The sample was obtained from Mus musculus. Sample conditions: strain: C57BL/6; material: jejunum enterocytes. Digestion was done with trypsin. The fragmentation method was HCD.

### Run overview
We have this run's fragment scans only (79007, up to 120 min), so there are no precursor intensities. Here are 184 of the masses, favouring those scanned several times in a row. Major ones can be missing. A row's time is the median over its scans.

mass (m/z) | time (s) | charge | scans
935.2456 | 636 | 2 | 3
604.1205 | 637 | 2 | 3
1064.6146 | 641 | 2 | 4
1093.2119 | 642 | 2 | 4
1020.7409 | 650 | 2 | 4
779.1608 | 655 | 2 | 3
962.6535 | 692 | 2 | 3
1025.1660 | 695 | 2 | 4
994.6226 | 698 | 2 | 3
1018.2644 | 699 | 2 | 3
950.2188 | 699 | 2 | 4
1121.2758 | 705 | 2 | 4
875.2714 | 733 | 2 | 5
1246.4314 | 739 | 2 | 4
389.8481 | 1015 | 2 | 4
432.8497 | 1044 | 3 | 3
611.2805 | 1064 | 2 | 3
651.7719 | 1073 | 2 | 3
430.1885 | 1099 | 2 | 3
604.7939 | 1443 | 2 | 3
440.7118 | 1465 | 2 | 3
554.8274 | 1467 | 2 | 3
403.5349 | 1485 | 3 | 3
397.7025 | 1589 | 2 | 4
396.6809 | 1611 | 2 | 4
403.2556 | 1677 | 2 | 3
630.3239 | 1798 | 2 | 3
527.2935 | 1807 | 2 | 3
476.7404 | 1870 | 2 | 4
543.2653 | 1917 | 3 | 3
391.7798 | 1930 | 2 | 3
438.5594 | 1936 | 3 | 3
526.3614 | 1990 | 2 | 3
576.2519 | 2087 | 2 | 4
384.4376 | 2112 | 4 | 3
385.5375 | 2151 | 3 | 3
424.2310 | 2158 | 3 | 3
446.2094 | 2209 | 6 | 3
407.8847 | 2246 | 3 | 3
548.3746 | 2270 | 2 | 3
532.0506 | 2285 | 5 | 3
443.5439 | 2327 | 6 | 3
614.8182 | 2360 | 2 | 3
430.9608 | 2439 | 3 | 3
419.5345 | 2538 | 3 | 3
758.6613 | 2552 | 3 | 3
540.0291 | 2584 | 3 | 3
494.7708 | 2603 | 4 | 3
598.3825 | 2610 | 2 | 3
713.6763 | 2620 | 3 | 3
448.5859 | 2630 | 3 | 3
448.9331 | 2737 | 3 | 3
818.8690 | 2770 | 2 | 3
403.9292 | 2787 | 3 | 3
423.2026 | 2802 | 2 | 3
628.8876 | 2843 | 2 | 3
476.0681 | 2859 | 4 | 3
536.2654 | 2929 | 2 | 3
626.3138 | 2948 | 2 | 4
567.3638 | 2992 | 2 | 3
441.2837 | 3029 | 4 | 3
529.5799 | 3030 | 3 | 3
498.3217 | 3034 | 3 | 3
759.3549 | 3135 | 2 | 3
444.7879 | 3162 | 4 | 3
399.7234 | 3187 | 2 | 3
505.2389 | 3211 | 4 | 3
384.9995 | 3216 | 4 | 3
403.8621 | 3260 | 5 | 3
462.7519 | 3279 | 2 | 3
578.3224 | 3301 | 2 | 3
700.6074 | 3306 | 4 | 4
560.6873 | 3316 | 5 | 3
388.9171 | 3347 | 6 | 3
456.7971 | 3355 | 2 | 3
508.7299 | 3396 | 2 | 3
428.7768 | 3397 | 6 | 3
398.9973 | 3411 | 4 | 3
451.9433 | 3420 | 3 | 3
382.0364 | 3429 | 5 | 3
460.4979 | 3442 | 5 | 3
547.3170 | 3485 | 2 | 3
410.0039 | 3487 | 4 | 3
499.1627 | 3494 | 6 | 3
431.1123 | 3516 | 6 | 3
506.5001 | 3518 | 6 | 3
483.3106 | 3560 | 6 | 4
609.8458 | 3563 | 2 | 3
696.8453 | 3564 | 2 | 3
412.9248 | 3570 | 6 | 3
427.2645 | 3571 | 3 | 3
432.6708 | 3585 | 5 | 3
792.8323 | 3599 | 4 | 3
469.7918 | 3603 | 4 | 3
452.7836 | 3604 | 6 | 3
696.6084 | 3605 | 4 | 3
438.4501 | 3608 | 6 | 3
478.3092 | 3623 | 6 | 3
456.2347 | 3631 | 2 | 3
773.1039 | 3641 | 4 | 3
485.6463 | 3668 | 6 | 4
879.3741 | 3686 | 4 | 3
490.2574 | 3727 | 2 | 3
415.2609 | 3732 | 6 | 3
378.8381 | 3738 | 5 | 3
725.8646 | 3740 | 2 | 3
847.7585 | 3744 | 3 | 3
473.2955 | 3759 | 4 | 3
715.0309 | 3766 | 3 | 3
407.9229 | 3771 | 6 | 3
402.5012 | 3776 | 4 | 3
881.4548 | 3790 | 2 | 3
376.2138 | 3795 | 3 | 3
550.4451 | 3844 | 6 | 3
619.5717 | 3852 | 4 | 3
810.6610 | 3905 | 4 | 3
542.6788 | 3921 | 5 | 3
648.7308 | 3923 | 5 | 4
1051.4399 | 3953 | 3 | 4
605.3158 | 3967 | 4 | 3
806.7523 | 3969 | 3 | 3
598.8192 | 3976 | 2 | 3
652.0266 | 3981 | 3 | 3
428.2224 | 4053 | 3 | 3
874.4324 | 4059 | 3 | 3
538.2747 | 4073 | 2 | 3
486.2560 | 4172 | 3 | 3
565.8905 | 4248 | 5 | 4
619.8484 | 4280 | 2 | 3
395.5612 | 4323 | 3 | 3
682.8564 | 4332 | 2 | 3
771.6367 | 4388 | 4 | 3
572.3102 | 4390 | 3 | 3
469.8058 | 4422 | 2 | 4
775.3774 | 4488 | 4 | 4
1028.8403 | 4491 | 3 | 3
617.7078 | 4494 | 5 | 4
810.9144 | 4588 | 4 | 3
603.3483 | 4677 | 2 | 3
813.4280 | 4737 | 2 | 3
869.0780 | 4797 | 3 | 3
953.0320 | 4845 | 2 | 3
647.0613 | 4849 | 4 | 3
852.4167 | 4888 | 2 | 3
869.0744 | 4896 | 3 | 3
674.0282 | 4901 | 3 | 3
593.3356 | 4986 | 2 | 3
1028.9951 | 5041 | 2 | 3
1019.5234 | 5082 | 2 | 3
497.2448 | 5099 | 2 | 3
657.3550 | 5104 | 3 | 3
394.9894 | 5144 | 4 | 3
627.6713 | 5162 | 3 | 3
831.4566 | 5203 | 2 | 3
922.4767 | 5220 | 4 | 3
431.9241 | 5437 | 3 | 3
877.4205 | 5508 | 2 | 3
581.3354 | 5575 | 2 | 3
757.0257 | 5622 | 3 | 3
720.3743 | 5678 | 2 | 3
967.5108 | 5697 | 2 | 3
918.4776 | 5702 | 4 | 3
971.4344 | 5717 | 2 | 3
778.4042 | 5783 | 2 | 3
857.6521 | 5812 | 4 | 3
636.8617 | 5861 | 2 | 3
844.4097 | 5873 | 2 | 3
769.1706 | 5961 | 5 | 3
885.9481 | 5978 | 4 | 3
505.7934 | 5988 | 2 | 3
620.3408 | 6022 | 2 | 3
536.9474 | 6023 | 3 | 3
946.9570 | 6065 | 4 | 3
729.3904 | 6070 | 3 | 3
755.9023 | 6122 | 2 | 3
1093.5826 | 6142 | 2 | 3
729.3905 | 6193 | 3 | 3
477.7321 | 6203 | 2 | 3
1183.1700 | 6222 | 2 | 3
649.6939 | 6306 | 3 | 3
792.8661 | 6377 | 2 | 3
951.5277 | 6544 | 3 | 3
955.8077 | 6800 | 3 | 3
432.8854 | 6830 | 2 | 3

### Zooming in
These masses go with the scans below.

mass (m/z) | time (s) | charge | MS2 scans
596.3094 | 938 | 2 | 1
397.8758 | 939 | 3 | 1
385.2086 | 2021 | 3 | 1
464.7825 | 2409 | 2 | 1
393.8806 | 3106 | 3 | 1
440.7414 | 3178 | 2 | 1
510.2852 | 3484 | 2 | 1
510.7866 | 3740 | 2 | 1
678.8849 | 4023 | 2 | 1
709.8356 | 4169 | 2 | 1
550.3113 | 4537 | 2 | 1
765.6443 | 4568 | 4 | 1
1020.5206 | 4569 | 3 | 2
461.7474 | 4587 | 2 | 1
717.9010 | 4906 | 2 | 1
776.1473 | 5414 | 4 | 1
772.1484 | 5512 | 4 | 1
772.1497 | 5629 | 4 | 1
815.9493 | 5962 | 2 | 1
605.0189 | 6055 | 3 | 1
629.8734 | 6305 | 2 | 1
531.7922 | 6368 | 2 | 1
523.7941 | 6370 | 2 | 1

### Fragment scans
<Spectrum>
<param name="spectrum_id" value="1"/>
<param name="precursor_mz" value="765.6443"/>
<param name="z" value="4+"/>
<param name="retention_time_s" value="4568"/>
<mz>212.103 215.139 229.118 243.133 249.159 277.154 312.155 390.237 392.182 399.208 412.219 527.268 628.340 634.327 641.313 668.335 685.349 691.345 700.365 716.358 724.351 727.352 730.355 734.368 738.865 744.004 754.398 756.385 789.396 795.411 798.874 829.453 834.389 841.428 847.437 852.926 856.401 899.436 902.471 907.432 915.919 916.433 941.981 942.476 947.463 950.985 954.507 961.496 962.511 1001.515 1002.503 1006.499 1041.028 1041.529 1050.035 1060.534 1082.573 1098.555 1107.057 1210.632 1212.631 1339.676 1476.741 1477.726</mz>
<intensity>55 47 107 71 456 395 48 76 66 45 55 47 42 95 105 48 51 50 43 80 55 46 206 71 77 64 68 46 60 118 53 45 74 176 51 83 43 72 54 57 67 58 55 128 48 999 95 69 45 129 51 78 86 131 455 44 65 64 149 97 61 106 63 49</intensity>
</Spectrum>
Call: LYLEGTGINPTPVDLHEQQLSLNQHSR (confident, 99%)
Peaks accounted for: int NP at 212.103, int LE-CO at 215.139, int DL at 229.118, int LE at 243.133, a2 at 249.159, b2 at 277.154, y5-H2O^2 at 312.155, b3 at 390.237, y3 at 399.208, y7-H2O^2 at 412.219, y4 at 527.268, y16^3 at 634.327, y5 at 641.313, y24^4 at 668.335, int PVDLHE at 691.345, y18^3 at 700.365, b7-H2O at 716.358, y12-NH3^2 at 730.355, b7 at 734.368, y12^2 at 738.865, y6 at 754.398, y13^2 at 795.411, b8-H2O at 829.453, y7 at 841.428, y14^2 at 852.926, y15^2 at 902.471, y16-H2O^2 at 941.981, y16-NH3^2 at 942.476, y16^2 at 950.985, y8 at 954.507, b9 at 961.496, y17^2 at 1001.515, y18-H2O^2 at 1041.028, b10-NH3 at 1041.529, y18^2 at 1050.035, y9 at 1082.573, y19-NH3^2 at 1098.555, y19^2 at 1107.057, y10 at 1210.632, y11 at 1339.676, y12 at 1476.741

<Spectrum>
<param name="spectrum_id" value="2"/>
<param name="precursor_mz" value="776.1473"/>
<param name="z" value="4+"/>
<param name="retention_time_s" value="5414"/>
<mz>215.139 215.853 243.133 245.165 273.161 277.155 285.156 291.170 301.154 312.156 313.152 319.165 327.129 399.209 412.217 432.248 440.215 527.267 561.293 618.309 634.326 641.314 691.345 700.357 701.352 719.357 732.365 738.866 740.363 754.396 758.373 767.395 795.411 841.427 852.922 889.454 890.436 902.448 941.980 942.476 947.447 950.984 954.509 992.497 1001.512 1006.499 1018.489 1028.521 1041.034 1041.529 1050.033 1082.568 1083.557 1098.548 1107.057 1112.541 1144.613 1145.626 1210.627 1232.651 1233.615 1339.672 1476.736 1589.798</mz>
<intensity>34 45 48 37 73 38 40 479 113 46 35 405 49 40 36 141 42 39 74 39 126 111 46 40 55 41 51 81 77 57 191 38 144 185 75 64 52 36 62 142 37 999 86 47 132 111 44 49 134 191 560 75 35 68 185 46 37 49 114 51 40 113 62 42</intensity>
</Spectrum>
Against scan 1, the neutral mass is about 42.01 Da heavier. Shared peaks include that scan's y13^2, y14^2, y16^2, y16^3, y17^2, y18^2, y18^3 and y19^2. Moved by the same mass: that scan's b2 to 319.165, b3 to 432.248.
Call: (+42.01)-LYLEGTGINPTPVDLHEQQLSLNQHSR (probable, 85%)
Peaks accounted for: int LE-CO at 215.139, int LE at 243.133, int YL at 277.155, int GIN at 285.156, a2 at 291.170, b2-H2O at 301.154, y5-H2O^2 at 312.156, int NPT at 313.152, b2 at 319.165, y3 at 399.209, y7-H2O^2 at 412.217, b3 at 432.248, y4 at 527.267, b4 at 561.293, b5 at 618.309, y16^3 at 634.326, y5 at 641.314, y18^3 at 700.357, b6-H2O at 701.352, b6 at 719.357, y12^2 at 738.866, y6 at 754.396, b7-H2O at 758.373, y13^2 at 795.411, y7 at 841.427, y14^2 at 852.922, b8 at 889.454, y15^2 at 902.448, y16-H2O^2 at 941.980, y16-NH3^2 at 942.476, y16^2 at 950.984, y8 at 954.509, y17-H2O^2 at 992.497, y17^2 at 1001.512, y18-H2O^2 at 1041.034, y18-NH3^2 at 1041.529, y18^2 at 1050.033, y9 at 1082.568, y19-NH3^2 at 1098.548, y19^2 at 1107.057, y10 at 1210.627, y22-H2O^2 at 1233.615, y11 at 1339.672, y12 at 1476.736, y13 at 1589.798

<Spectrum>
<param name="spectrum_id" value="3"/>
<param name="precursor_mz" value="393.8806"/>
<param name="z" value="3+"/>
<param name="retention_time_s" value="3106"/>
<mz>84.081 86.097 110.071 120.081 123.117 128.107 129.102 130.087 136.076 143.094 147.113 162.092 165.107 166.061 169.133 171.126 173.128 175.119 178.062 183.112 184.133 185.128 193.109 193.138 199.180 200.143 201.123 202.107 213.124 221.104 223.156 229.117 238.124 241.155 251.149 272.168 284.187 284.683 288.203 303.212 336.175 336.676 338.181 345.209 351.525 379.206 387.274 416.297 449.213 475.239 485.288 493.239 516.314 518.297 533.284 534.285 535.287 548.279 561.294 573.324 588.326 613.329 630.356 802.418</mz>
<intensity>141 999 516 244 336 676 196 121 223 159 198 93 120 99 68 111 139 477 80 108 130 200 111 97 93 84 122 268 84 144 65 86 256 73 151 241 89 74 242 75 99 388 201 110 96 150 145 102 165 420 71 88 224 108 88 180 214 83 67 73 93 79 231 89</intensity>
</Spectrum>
Call: (+26.02)-THIDVIHYR (probable, 85%)
Peaks accounted for: immonium L/I at 86.097, immonium H at 110.071, immonium Y at 136.076, y1 at 175.119, y3^2 at 238.124, y2 at 338.181, y8^3 at 351.525, y3 at 475.239, b4 at 493.239, y4 at 588.326, y6 at 802.418

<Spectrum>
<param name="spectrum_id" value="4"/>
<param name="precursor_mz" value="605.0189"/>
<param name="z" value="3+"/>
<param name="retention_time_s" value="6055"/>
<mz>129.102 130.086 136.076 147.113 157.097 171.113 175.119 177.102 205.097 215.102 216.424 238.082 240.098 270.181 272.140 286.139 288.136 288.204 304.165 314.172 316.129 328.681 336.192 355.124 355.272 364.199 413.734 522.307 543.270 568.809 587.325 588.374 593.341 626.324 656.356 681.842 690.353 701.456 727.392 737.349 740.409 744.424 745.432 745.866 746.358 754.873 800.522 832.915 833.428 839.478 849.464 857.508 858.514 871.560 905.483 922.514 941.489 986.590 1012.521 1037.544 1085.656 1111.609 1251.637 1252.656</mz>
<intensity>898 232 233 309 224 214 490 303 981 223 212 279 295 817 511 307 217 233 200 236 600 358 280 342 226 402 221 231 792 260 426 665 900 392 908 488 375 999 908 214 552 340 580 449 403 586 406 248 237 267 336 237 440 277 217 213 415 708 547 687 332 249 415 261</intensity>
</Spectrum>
Call: (+42.01)-ATALSGLAVRLSRSAAAR (probable, 90%)
Peaks accounted for: y1 at 175.119, b2 at 215.102, b3 at 286.139, b6 at 543.270, b7 at 656.356, b8 at 727.392, b15-NH3^2 at 740.409

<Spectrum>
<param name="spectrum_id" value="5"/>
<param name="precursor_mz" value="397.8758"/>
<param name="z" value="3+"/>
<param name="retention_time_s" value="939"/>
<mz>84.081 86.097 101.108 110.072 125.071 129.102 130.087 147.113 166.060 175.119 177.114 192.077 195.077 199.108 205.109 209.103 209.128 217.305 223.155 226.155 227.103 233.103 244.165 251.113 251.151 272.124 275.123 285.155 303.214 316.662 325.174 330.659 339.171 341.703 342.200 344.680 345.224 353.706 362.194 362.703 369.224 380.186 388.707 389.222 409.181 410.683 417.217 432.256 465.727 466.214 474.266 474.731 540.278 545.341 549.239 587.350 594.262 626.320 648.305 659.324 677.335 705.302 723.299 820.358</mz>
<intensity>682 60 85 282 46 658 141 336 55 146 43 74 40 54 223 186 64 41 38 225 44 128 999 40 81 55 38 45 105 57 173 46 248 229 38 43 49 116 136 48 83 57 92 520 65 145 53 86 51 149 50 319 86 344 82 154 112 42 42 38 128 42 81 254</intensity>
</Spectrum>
Call: KPEGAGHVGDPK (confident, 99%)
Peaks accounted for: immonium K-NH3 at 84.081, a1 at 101.108, immonium H at 110.072, y1-H2O at 129.102, y1-NH3 at 130.087, y1 at 147.113, b2-NH3 at 209.128, b2 at 226.155, y2 at 244.165, int VGD at 272.124, b7-NH3^2 at 330.659, b7^2 at 339.171, b8^2 at 388.707, int HVGD at 409.181, b9^2 at 417.217, b10-H2O^2 at 465.727, b10-NH3^2 at 466.214, b10^2 at 474.731, b6 at 540.278, int PEGAGH at 549.239, b7-H2O at 659.324, b7 at 677.335

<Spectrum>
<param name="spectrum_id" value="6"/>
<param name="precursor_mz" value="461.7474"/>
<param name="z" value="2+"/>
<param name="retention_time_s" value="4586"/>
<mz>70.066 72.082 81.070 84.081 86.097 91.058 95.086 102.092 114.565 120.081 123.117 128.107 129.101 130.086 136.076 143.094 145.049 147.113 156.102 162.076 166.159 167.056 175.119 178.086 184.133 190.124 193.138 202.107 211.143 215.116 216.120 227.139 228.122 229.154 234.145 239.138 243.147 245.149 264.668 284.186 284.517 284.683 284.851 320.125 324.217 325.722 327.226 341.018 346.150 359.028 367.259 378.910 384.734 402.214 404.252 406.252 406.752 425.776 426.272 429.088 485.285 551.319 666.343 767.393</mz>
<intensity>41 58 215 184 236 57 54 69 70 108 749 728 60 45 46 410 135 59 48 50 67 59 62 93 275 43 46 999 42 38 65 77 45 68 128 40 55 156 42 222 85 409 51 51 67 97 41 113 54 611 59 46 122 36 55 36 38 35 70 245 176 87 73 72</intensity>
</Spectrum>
Call: (+42.01)-LTDFGLSK (possible, 55%); alternatively (+42.01)-ITDFGLSK (unlikely, 20%)
Leucine and isoleucine cannot be told apart here.
Peaks accounted for, assuming the first: immonium K-NH3 at 84.081, immonium L/I at 86.097, immonium F at 120.081, a1 at 128.107, y1-H2O at 129.101, y1-NH3 at 130.086, y1 at 147.113, b1 at 156.102, a2 at 229.154, y2 at 234.145, b2-H2O at 239.138, y4 at 404.252, y5 at 551.319, y6 at 666.343, y7 at 767.393

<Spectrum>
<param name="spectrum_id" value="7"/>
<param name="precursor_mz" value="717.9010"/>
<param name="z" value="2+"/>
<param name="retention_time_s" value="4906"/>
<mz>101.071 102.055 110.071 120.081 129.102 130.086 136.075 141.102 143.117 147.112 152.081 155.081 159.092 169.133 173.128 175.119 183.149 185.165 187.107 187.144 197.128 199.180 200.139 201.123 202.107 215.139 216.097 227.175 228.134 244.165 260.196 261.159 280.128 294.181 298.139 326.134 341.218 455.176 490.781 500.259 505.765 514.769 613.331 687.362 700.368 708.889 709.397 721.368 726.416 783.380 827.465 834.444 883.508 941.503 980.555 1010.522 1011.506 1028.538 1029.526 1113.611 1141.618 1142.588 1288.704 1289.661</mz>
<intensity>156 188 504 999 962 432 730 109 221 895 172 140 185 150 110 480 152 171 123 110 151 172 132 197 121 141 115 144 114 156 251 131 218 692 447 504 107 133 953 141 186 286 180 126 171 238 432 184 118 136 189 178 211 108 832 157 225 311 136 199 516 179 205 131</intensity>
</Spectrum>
Call: no reliable match

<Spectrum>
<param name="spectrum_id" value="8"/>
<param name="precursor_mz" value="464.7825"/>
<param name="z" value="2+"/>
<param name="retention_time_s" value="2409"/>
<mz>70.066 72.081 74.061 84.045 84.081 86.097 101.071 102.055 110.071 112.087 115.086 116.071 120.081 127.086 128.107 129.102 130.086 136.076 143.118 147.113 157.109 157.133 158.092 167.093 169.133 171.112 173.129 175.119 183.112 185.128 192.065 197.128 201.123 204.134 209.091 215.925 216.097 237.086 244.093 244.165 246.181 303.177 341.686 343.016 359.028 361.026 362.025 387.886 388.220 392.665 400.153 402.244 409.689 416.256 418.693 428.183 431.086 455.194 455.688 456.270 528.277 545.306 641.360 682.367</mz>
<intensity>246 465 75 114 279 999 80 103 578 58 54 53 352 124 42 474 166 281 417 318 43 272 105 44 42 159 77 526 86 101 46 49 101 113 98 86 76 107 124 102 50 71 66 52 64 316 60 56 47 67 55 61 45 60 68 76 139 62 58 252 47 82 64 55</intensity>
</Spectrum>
Call: REIELLR (unlikely, 15%); alternatively RELELLR (unlikely, 15%); alternatively REIEILR (unlikely, 15%); alternatively TPSGGKILR (unlikely, 10%)
Peaks accounted for, assuming the first: immonium E-H2O at 84.045, immonium L/I at 86.097, immonium E at 102.055, immonium R-NH3 at 112.087, y1-H2O at 157.109, y1-NH3 at 158.092, y1 at 175.119, precursor-NH3^2 at 456.270, b4 at 528.277, b5 at 641.360

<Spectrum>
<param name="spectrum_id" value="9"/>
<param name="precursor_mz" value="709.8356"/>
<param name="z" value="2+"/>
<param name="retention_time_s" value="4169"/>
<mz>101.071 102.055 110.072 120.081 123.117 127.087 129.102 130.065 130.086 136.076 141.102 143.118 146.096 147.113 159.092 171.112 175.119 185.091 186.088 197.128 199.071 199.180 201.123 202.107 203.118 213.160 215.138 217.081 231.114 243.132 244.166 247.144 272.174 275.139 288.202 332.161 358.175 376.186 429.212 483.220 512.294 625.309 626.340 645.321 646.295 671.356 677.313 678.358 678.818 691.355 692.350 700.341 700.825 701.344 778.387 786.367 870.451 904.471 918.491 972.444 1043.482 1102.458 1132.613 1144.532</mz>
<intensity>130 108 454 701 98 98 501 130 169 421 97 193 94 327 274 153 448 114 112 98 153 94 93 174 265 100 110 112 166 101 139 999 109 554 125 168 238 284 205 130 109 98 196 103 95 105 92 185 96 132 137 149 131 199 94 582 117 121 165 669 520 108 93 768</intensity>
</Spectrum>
Call: (+26.02)-TFTAWC(+57.02)NSHLR (likely, 70%)
Peaks accounted for: immonium H at 110.072, immonium F at 120.081, immonium W at 159.092, y1 at 175.119, a2 at 247.144, b2 at 275.139, y2 at 288.202, b3-H2O at 358.175, b3 at 376.186, b4-H2O at 429.212, y4 at 512.294, y5 at 626.340, precursor-H2O^2 at 700.825, y6 at 786.367, y7 at 972.444, y8 at 1043.482, y9 at 1144.532

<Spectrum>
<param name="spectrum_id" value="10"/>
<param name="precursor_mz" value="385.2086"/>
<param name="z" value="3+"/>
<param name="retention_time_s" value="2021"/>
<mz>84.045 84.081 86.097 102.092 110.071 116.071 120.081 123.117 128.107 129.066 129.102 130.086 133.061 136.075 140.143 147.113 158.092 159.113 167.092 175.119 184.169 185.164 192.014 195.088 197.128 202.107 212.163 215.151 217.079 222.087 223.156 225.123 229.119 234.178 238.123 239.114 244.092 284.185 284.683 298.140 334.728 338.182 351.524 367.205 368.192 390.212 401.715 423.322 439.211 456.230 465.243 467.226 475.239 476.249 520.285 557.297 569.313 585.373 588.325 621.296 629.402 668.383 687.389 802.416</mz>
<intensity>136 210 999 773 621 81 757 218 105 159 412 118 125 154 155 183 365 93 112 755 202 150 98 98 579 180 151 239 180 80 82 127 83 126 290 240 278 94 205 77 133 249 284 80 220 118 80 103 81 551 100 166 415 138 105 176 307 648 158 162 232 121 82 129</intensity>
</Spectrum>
Relative to scan 3, the neutral mass is about 26.02 Da lighter. Shared peaks include scan 3's y1, y2, y3, y3^2, y4, y6 and y8^3. Moved by the same mass: that scan's b4 to 467.226.
Call: THIDVIHYR (confident, 99%)
Peaks accounted for: immonium L/I at 86.097, immonium H at 110.071, immonium Y at 136.075, y1-NH3 at 158.092, y1 at 175.119, y3^2 at 238.123, b2 at 239.114, y2 at 338.182, y8^3 at 351.524, y6^2 at 401.715, int HIDV at 465.243, b4 at 467.226, y3 at 475.239, y4 at 588.325, y5 at 687.389, y6 at 802.416

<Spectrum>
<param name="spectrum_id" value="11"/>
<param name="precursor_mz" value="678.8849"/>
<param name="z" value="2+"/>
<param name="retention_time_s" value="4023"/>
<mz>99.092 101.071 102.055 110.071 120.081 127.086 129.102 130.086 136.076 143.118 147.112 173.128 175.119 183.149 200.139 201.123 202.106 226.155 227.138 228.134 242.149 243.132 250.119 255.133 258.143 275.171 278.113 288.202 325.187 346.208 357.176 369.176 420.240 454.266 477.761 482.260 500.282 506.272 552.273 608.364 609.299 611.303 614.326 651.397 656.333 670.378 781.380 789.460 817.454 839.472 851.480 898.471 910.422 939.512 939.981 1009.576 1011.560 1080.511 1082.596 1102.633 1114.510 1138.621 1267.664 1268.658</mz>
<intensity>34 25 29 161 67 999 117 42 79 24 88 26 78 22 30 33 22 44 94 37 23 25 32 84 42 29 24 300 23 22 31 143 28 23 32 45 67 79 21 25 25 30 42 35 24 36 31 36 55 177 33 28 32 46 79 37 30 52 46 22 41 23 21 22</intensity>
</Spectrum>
Call: (+26.02)-DLYIRPNIAQK (likely, 70%)
Peaks accounted for: immonium Q at 101.071, y1-H2O at 129.102, y1-NH3 at 130.086, immonium Y at 136.076, y1 at 147.112, a2 at 227.138, b2 at 255.133, y2-NH3 at 258.143, y2 at 275.171, y3 at 346.208, y10^2 at 608.364, b7 at 898.471, b8 at 1011.560, b9 at 1082.596, y9 at 1102.633

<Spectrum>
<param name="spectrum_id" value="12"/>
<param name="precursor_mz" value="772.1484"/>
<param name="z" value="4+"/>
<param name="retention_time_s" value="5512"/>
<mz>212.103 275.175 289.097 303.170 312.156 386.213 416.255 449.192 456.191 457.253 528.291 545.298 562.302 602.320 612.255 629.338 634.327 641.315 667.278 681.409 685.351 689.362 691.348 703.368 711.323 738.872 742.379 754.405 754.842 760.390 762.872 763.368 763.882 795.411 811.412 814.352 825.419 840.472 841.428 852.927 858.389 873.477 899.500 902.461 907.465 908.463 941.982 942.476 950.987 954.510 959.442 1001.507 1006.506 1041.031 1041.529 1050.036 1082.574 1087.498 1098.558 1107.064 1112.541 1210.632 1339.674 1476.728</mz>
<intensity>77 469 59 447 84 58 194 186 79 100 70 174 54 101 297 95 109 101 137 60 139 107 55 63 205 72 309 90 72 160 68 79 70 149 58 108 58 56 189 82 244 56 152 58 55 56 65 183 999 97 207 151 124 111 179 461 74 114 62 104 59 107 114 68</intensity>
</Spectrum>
Relative to scan 1, this peptide measures about 26.02 Da heavier. The peaks in common include scan 1's y13^2, y14^2, y15^2, y16^2, y16^3, y17^2, y18^2 and y19^2. Moved by the same mass: scan 1's b2 to 303.170, b3 to 416.255, b7 to 760.390.
Call: (+26.02)-LYLEGTGINPTPVDLHEQQLSLNQHSR (probable, 90%)
Peaks accounted for: int NP at 212.103, a2 at 275.175, b2 at 303.170, y5-H2O^2 at 312.156, b3 at 416.255, b4 at 545.298, int PVDLH at 562.302, b5 at 602.320, y16^3 at 634.327, y5 at 641.315, b6-H2O at 685.351, int PVDLHE at 691.348, b6 at 703.368, y12^2 at 738.872, b7-H2O at 742.379, y6 at 754.405, b7 at 760.390, y13^2 at 795.411, y7 at 841.428, y14^2 at 852.927, b8 at 873.477, y15^2 at 902.461, y16-H2O^2 at 941.982, y16-NH3^2 at 942.476, y16^2 at 950.987, y8 at 954.510, y17^2 at 1001.507, y18-H2O^2 at 1041.031, y18-NH3^2 at 1041.529, y18^2 at 1050.036, y9 at 1082.574, y19^2 at 1107.064, y10 at 1210.632, y11 at 1339.674, y12 at 1476.728

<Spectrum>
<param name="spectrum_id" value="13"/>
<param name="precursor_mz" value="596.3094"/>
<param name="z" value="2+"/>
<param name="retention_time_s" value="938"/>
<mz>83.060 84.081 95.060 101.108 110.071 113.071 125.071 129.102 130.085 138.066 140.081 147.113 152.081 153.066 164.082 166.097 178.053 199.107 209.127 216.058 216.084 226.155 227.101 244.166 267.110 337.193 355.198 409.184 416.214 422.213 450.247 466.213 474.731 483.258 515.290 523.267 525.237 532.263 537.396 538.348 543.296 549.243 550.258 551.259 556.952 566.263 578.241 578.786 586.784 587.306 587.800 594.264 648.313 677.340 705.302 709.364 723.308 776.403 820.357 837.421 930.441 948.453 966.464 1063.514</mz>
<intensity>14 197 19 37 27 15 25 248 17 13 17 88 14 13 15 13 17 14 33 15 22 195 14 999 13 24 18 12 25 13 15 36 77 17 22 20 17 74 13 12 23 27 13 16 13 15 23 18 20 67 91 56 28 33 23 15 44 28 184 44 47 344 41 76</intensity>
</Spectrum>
Same neutral mass as scan 5, at another charge and at about the same time. Shared peaks include scan 5's b2, b7, b10^2, y1 and y2.
Call: KPEGAGHVGDPK (confident, 99%)
Peaks accounted for: immonium K-NH3 at 84.081, a1 at 101.108, immonium H at 110.071, y1-H2O at 129.102, y1-NH3 at 130.085, y1 at 147.113, int PE-CO at 199.107, b2-NH3 at 209.127, b2 at 226.155, int PE at 227.101, y2 at 244.166, b3 at 355.198, int HVGD at 409.184, y4 at 416.214, b10-NH3^2 at 466.213, b10^2 at 474.731, b5 at 483.258, y11^2 at 532.263, int PEGAGH at 549.243, precursor-H2O^2 at 587.306, precursor-NH3^2 at 587.800, b7 at 677.340, y7 at 709.364, b8 at 776.403, y9 at 837.421, b10-H2O at 930.441, b10 at 948.453, y10 at 966.464, y11 at 1063.514

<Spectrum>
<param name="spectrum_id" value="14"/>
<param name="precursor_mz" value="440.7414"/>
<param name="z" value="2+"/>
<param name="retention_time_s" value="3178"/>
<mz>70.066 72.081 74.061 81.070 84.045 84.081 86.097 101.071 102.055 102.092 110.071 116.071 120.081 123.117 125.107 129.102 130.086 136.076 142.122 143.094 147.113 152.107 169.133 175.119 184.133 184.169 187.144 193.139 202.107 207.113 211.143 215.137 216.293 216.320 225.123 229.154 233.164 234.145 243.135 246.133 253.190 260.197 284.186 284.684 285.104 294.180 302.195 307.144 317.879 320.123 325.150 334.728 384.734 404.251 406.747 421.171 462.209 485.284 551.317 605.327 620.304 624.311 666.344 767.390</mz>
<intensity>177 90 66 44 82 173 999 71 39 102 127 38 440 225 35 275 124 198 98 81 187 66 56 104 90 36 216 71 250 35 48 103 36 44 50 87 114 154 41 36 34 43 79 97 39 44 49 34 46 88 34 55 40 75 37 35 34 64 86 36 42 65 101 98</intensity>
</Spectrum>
Call: LTDFGLSK (possible, 50%); alternatively ITDFGLSK (possible, 50%)
Leucine and isoleucine cannot be told apart here.
Peaks accounted for, assuming the first: immonium T at 74.061, immonium K-NH3 at 84.081, immonium L/I at 86.097, immonium F at 120.081, y1-H2O at 129.102, y1-NH3 at 130.086, y1 at 147.113, a2 at 187.144, b2 at 215.137, y2 at 234.145, int DFG at 320.123, y4 at 404.251, int TDFG at 421.171, y5 at 551.317, y6 at 666.344, y7 at 767.390

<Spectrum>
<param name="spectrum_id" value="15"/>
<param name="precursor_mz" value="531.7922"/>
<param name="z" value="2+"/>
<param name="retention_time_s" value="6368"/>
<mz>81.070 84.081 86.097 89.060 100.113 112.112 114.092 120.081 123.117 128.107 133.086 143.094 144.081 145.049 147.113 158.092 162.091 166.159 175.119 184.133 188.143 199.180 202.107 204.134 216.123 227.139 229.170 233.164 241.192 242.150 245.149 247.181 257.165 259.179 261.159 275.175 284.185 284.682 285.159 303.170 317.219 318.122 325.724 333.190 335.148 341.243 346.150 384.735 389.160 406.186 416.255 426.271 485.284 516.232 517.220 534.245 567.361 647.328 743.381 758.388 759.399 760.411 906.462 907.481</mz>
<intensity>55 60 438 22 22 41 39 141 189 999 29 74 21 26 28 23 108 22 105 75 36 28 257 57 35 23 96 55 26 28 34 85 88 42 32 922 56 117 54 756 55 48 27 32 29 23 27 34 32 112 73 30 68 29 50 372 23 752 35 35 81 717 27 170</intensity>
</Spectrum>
Call: (+42.01)-IFIIQAC(+57.02)R (likely, 65%); alternatively (+42.01)-LFIIQAC(+57.02)R (unlikely, 20%)
Leucine and isoleucine cannot be told apart here.
Peaks accounted for, assuming the first: immonium L/I at 86.097, immonium F at 120.081, a1 at 128.107, y1-NH3 at 158.092, y1 at 175.119, int FI-CO at 233.164, int IQ at 242.150, int FI at 261.159, a2 at 275.175, b2-H2O at 285.159, b2 at 303.170, y2-NH3 at 318.122, y2 at 335.148, y3-NH3 at 389.160, y3 at 406.186, b3 at 416.255, int IIQA at 426.271, y4-H2O at 516.232, y4-NH3 at 517.220, y4 at 534.245, y5 at 647.328, y6-NH3 at 743.381, y6 at 760.411, y7 at 907.481

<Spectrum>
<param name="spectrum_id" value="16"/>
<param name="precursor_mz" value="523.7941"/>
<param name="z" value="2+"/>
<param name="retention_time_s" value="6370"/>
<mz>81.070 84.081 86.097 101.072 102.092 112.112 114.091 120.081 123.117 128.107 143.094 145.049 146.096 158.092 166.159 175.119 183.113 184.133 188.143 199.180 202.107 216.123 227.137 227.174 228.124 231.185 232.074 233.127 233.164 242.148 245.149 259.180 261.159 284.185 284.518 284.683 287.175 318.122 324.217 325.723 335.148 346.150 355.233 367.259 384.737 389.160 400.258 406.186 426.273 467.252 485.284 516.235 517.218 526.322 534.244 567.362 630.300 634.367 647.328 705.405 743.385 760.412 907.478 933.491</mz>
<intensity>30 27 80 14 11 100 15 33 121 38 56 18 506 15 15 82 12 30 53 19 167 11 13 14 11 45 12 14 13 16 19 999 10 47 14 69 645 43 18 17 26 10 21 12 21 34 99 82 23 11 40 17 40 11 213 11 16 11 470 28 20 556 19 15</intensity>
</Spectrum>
Call: (+26.02)-IFIIQAC(+57.02)R (likely, 65%); alternatively (+26.02)-LFIIQAC(+57.02)R (unlikely, 20%)
Leucine and isoleucine cannot be told apart here.
Peaks accounted for, assuming the first: immonium L/I at 86.097, immonium Q at 101.072, a1 at 112.112, immonium F at 120.081, y1-NH3 at 158.092, y1 at 175.119, int II-CO at 199.180, int II at 227.174, int AC(+57.02) at 232.074, int FI-CO at 233.164, int IQ at 242.148, a2 at 259.180, int FI at 261.159, b2 at 287.175, y2-NH3 at 318.122, y2 at 335.148, int IIQ at 355.233, y3-NH3 at 389.160, b3 at 400.258, y3 at 406.186, int IIQA at 426.273, y4-H2O at 516.235, y4-NH3 at 517.218, y4 at 534.244, y5-NH3 at 630.300, y5 at 647.328, y6-NH3 at 743.385, y6 at 760.412, y7 at 907.478

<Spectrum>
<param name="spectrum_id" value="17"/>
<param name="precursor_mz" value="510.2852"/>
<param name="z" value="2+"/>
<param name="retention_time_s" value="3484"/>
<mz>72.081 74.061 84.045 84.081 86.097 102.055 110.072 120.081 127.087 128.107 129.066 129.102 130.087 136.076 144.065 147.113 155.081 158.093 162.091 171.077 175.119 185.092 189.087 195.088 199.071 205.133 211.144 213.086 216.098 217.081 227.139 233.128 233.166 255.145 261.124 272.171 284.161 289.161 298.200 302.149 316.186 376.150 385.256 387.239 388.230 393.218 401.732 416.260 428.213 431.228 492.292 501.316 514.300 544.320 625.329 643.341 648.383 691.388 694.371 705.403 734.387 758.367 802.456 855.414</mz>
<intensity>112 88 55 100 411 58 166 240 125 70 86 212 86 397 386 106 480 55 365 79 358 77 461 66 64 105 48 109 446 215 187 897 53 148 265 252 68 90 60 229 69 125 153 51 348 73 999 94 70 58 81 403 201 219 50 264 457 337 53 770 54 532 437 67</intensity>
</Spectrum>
Call: TNIFQIQR (confident, 99%)
Peaks accounted for: a1 at 74.061, immonium Q-NH3 at 84.045, immonium L/I at 86.097, immonium F at 120.081, y1-NH3 at 158.093, y1 at 175.119, b2-NH3 at 199.071, b2 at 216.098, y3 at 416.260, y4 at 544.320, y5 at 691.388
Likely co-fragmented peptide: DTPGFIVNR (2+, m/z 509.77): b2 at 217.081, y2 at 289.161, y3 at 388.230, y4 at 501.316, y5 at 648.383, y6 at 705.403, y7 at 802.456

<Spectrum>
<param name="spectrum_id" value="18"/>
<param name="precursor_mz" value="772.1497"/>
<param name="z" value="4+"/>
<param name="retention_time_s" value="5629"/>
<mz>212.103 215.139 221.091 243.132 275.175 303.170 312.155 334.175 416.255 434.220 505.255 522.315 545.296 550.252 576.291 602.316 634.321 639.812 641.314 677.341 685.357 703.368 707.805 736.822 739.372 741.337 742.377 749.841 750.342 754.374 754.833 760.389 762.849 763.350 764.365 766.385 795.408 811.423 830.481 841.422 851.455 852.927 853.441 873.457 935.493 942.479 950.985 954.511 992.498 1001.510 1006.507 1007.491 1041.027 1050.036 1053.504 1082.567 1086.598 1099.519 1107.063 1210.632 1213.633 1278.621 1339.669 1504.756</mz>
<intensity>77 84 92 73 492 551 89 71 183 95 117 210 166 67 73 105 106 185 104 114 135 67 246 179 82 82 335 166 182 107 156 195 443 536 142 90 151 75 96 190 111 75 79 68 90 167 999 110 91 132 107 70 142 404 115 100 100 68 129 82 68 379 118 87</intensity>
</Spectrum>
The same precursor as scan 12, but 2 min later. Shared peaks include that scan's y11, y13^2, y14^2, y16^2, y16^3, y17^2, y18^2 and y19^2.
Call: (+26.02)-LYLEGTGINPTPVDLHEQQLSLNQHSR (probable, 90%)
Peaks accounted for: int NP at 212.103, int LE-CO at 215.139, int LE at 243.132, a2 at 275.175, b2 at 303.170, y5-H2O^2 at 312.155, b3 at 416.255, b4 at 545.296, b5 at 602.316, y16^3 at 634.321, y5 at 641.314, b6-H2O at 685.357, b6 at 703.368, b7-H2O at 742.377, b7 at 760.389, y13^2 at 795.408, y7 at 841.422, y14^2 at 852.927, b8 at 873.457, y16-NH3^2 at 942.479, y16^2 at 950.985, y8 at 954.511, y17-H2O^2 at 992.498, y17^2 at 1001.510, y18-H2O^2 at 1041.027, y18^2 at 1050.036, y9 at 1082.567, y19^2 at 1107.063, y10 at 1210.632, y11 at 1339.669

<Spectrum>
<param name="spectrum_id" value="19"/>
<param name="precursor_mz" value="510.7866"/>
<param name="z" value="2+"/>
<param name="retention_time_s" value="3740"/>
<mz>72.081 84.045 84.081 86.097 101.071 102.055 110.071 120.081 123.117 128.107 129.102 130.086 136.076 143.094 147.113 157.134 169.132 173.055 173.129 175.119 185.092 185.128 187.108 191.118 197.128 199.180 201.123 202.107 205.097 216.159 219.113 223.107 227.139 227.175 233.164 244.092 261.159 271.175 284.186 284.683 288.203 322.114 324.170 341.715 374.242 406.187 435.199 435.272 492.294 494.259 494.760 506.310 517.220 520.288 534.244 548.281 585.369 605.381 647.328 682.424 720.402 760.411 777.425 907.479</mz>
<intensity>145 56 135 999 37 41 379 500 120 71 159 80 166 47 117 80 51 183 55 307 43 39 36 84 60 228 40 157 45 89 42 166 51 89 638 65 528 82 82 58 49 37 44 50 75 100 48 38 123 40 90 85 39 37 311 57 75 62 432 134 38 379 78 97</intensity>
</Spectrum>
Call: IFIIQAC(+57.02)R (likely, 70%); alternatively LFIIQAC(+57.02)R (unlikely, 30%)
Leucine and isoleucine cannot be told apart here.
Peaks accounted for, assuming the first: immonium Q-NH3 at 84.045, immonium L/I at 86.097, immonium Q at 101.071, immonium F at 120.081, y1 at 175.119, int II-CO at 199.180, int II at 227.175, a2 at 233.164, b2 at 261.159, y5^2 at 324.170, b3 at 374.242, y3 at 406.187, y4-NH3 at 517.220, y4 at 534.244, y5 at 647.328, y6 at 760.411, y7 at 907.479

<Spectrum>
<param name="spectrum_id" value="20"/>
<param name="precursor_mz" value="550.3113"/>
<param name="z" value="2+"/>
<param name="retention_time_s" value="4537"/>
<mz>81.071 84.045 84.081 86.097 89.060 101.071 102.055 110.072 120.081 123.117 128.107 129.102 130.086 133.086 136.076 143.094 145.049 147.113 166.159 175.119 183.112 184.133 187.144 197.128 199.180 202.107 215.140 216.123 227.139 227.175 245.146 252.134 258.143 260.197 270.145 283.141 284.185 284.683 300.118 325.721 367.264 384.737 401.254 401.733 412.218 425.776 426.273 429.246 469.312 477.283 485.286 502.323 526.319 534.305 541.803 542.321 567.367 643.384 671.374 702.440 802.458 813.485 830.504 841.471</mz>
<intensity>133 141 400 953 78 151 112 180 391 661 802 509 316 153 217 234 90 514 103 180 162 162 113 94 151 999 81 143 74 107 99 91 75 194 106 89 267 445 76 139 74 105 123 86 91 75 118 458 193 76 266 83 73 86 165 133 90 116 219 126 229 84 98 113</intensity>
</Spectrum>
Call: TVIPM(+15.99)IPANK (probable, 90%)
Peaks accounted for: immonium K-NH3 at 84.081, immonium L/I at 86.097, y1-H2O at 129.102, y1-NH3 at 130.086, y1 at 147.113, b2-H2O at 183.112, int PAN at 283.141, y4-NH3 at 412.218, y4 at 429.246, precursor-NH3^2 at 541.803, y5 at 542.321, a6 at 643.384, b6 at 671.374

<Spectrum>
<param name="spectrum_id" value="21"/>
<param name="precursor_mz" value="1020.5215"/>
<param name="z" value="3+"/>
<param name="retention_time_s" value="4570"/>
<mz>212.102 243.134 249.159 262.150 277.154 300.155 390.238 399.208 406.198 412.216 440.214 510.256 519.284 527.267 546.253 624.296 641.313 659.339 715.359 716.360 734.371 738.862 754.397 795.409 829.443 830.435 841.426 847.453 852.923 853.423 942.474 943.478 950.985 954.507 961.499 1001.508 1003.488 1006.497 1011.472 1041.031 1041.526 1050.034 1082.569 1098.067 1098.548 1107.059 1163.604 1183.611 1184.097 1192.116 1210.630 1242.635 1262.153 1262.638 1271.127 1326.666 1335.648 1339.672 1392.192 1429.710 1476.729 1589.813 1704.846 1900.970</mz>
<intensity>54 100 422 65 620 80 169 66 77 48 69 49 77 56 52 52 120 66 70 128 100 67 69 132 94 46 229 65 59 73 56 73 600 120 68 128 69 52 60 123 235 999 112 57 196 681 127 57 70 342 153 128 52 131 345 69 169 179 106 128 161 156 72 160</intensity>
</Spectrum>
The same neutral mass as scan 1, in a different charge state and at about the same time. Shared peaks include that scan's y12, y12^2, y13^2, y14^2, y16^2, y17^2, y18^2 and y19^2.
Call: LYLEGTGINPTPVDLHEQQLSLNQHSR (confident, 99%)
Peaks accounted for: int NP at 212.102, int LE at 243.134, a2 at 249.159, y2 at 262.150, b2 at 277.154, int LEG at 300.155, b3 at 390.238, y3 at 399.208, int YLE at 406.198, y7-H2O^2 at 412.216, int PTPVD at 510.256, b4 at 519.284, y4 at 527.267, y5 at 641.313, b6-H2O at 659.339, b7-H2O at 716.360, b7 at 734.371, y12^2 at 738.862, y6 at 754.397, y13^2 at 795.409, b8-H2O at 829.443, y7 at 841.426, b8 at 847.453, y14^2 at 852.923, y14^2 isotope at 853.423, y16-NH3^2 at 942.474, b9-H2O at 943.478, y16^2 at 950.985, y8 at 954.507, b9 at 961.499, y17^2 at 1001.508, y18-H2O^2 at 1041.031, b10-NH3 at 1041.526, y18^2 at 1050.034, y9 at 1082.569, y19-NH3^2 at 1098.548, y19^2 at 1107.059, y20^2 at 1163.604, y21-NH3^2 at 1183.611, y21^2 at 1192.116, y10 at 1210.630, y22^2 at 1242.635, y23-H2O^2 at 1262.153, y23-NH3^2 at 1262.638, y23^2 at 1271.127, y24-H2O^2 at 1326.666, y24^2 at 1335.648, y11 at 1339.672, y25^2 at 1392.192, y12 at 1476.729, y13 at 1589.813, y14 at 1704.846, y16 at 1900.970

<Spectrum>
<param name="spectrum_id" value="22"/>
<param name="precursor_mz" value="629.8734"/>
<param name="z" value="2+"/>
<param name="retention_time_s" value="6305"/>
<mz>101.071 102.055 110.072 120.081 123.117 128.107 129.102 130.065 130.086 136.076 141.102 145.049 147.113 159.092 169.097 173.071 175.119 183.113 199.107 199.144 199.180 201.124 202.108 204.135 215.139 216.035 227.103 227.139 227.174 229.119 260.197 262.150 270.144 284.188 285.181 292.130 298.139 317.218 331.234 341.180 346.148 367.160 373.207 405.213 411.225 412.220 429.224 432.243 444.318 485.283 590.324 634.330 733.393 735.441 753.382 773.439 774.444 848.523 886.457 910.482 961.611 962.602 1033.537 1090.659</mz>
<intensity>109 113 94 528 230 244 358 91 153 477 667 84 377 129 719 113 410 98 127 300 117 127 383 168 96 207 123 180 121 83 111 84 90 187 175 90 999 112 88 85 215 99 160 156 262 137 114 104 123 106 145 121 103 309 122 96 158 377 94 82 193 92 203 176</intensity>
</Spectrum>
Call: (+26.02)-AAEILYQLALK (probable, 85%)
Peaks accounted for: immonium Q at 101.071, immonium E at 102.055, y1-H2O at 129.102, y1-NH3 at 130.086, immonium Y at 136.076, a2 at 141.102, y1 at 147.113, b2 at 169.097, int IL-CO at 199.180, int IL at 227.174, y2 at 260.197, a3 at 270.144, int YQ at 292.130, b3 at 298.139, y3 at 331.234, int LYQ at 405.213, b4 at 411.225, y4 at 444.318, y6 at 735.441, y7 at 848.523, y8 at 961.611, y9 at 1090.659

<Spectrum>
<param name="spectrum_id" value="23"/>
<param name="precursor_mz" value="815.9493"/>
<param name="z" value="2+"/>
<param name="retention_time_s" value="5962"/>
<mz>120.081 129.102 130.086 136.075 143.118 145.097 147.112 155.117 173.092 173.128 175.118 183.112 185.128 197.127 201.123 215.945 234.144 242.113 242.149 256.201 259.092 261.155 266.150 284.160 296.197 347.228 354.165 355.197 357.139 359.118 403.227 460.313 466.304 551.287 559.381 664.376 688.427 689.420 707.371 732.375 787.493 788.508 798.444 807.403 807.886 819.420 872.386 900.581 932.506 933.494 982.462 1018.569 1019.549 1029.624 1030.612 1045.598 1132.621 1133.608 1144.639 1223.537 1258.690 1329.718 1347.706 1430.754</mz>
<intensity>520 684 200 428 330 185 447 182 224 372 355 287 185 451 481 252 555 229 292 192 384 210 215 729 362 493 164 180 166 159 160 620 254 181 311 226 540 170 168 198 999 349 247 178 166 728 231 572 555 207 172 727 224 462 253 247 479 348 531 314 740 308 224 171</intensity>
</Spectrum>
Call: LSTANDEIVEVLLSK (confident, 99%)
Peaks accounted for: y1-H2O at 129.102, y1-NH3 at 130.086, int TA-CO at 145.097, y1 at 147.112, int TA at 173.092, a2 at 173.128, b2-H2O at 183.112, b2 at 201.123, y2 at 234.144, b3-H2O at 284.160, y3 at 347.228, b4-H2O at 355.197, int NDE at 359.118, y4 at 460.313, y5 at 559.381, y6 at 688.427, y13-NH3^2 at 707.371, y7 at 787.493, y8 at 900.581, y9 at 1029.624, y10 at 1144.639, y11 at 1258.690, y12 at 1329.718, y13 at 1430.754
Likely co-fragmented peptide: EELQSLISSLEAANK (2+, m/z 816.43): b2 at 259.092, y2 at 261.155, y4 at 403.227, y8 at 819.420, y9 at 932.506, y11 at 1132.621

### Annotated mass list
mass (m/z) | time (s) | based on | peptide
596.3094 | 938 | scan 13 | KPEGAGHVGDPK
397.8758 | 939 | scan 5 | KPEGAGHVGDPK
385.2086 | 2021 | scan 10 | THIDVIHYR
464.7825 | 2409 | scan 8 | REIELLR (only a guess)
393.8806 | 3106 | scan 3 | (+26.02)-THIDVIHYR
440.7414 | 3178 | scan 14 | LTDFGLSK (I or L uncertain)
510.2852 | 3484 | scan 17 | TNIFQIQR
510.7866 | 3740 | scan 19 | IFIIQAC(+57.02)R (I or L uncertain)
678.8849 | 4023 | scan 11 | (+26.02)-DLYIRPNIAQK (uncertain)
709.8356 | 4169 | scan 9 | (+26.02)-TFTAWC(+57.02)NSHLR (uncertain)
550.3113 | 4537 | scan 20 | TVIPM(+15.99)IPANK
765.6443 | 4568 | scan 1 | LYLEGTGINPTPVDLHEQQLSLNQHSR
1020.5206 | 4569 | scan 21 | LYLEGTGINPTPVDLHEQQLSLNQHSR
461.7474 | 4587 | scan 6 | (+42.01)-LTDFGLSK (uncertain)
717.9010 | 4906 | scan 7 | unknown
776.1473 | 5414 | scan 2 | (+42.01)-LYLEGTGINPTPVDLHEQQLSLNQHSR
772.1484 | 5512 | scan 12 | (+26.02)-LYLEGTGINPTPVDLHEQQLSLNQHSR
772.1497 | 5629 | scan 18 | (+26.02)-LYLEGTGINPTPVDLHEQQLSLNQHSR
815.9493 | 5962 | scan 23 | LSTANDEIVEVLLSK
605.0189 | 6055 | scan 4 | (+42.01)-ATALSGLAVRLSRSAAAR
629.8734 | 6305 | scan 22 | (+26.02)-AAEILYQLALK
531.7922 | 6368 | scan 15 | (+42.01)-IFIIQAC(+57.02)R (I or L uncertain)
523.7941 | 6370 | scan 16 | (+26.02)-IFIIQAC(+57.02)R (I or L uncertain)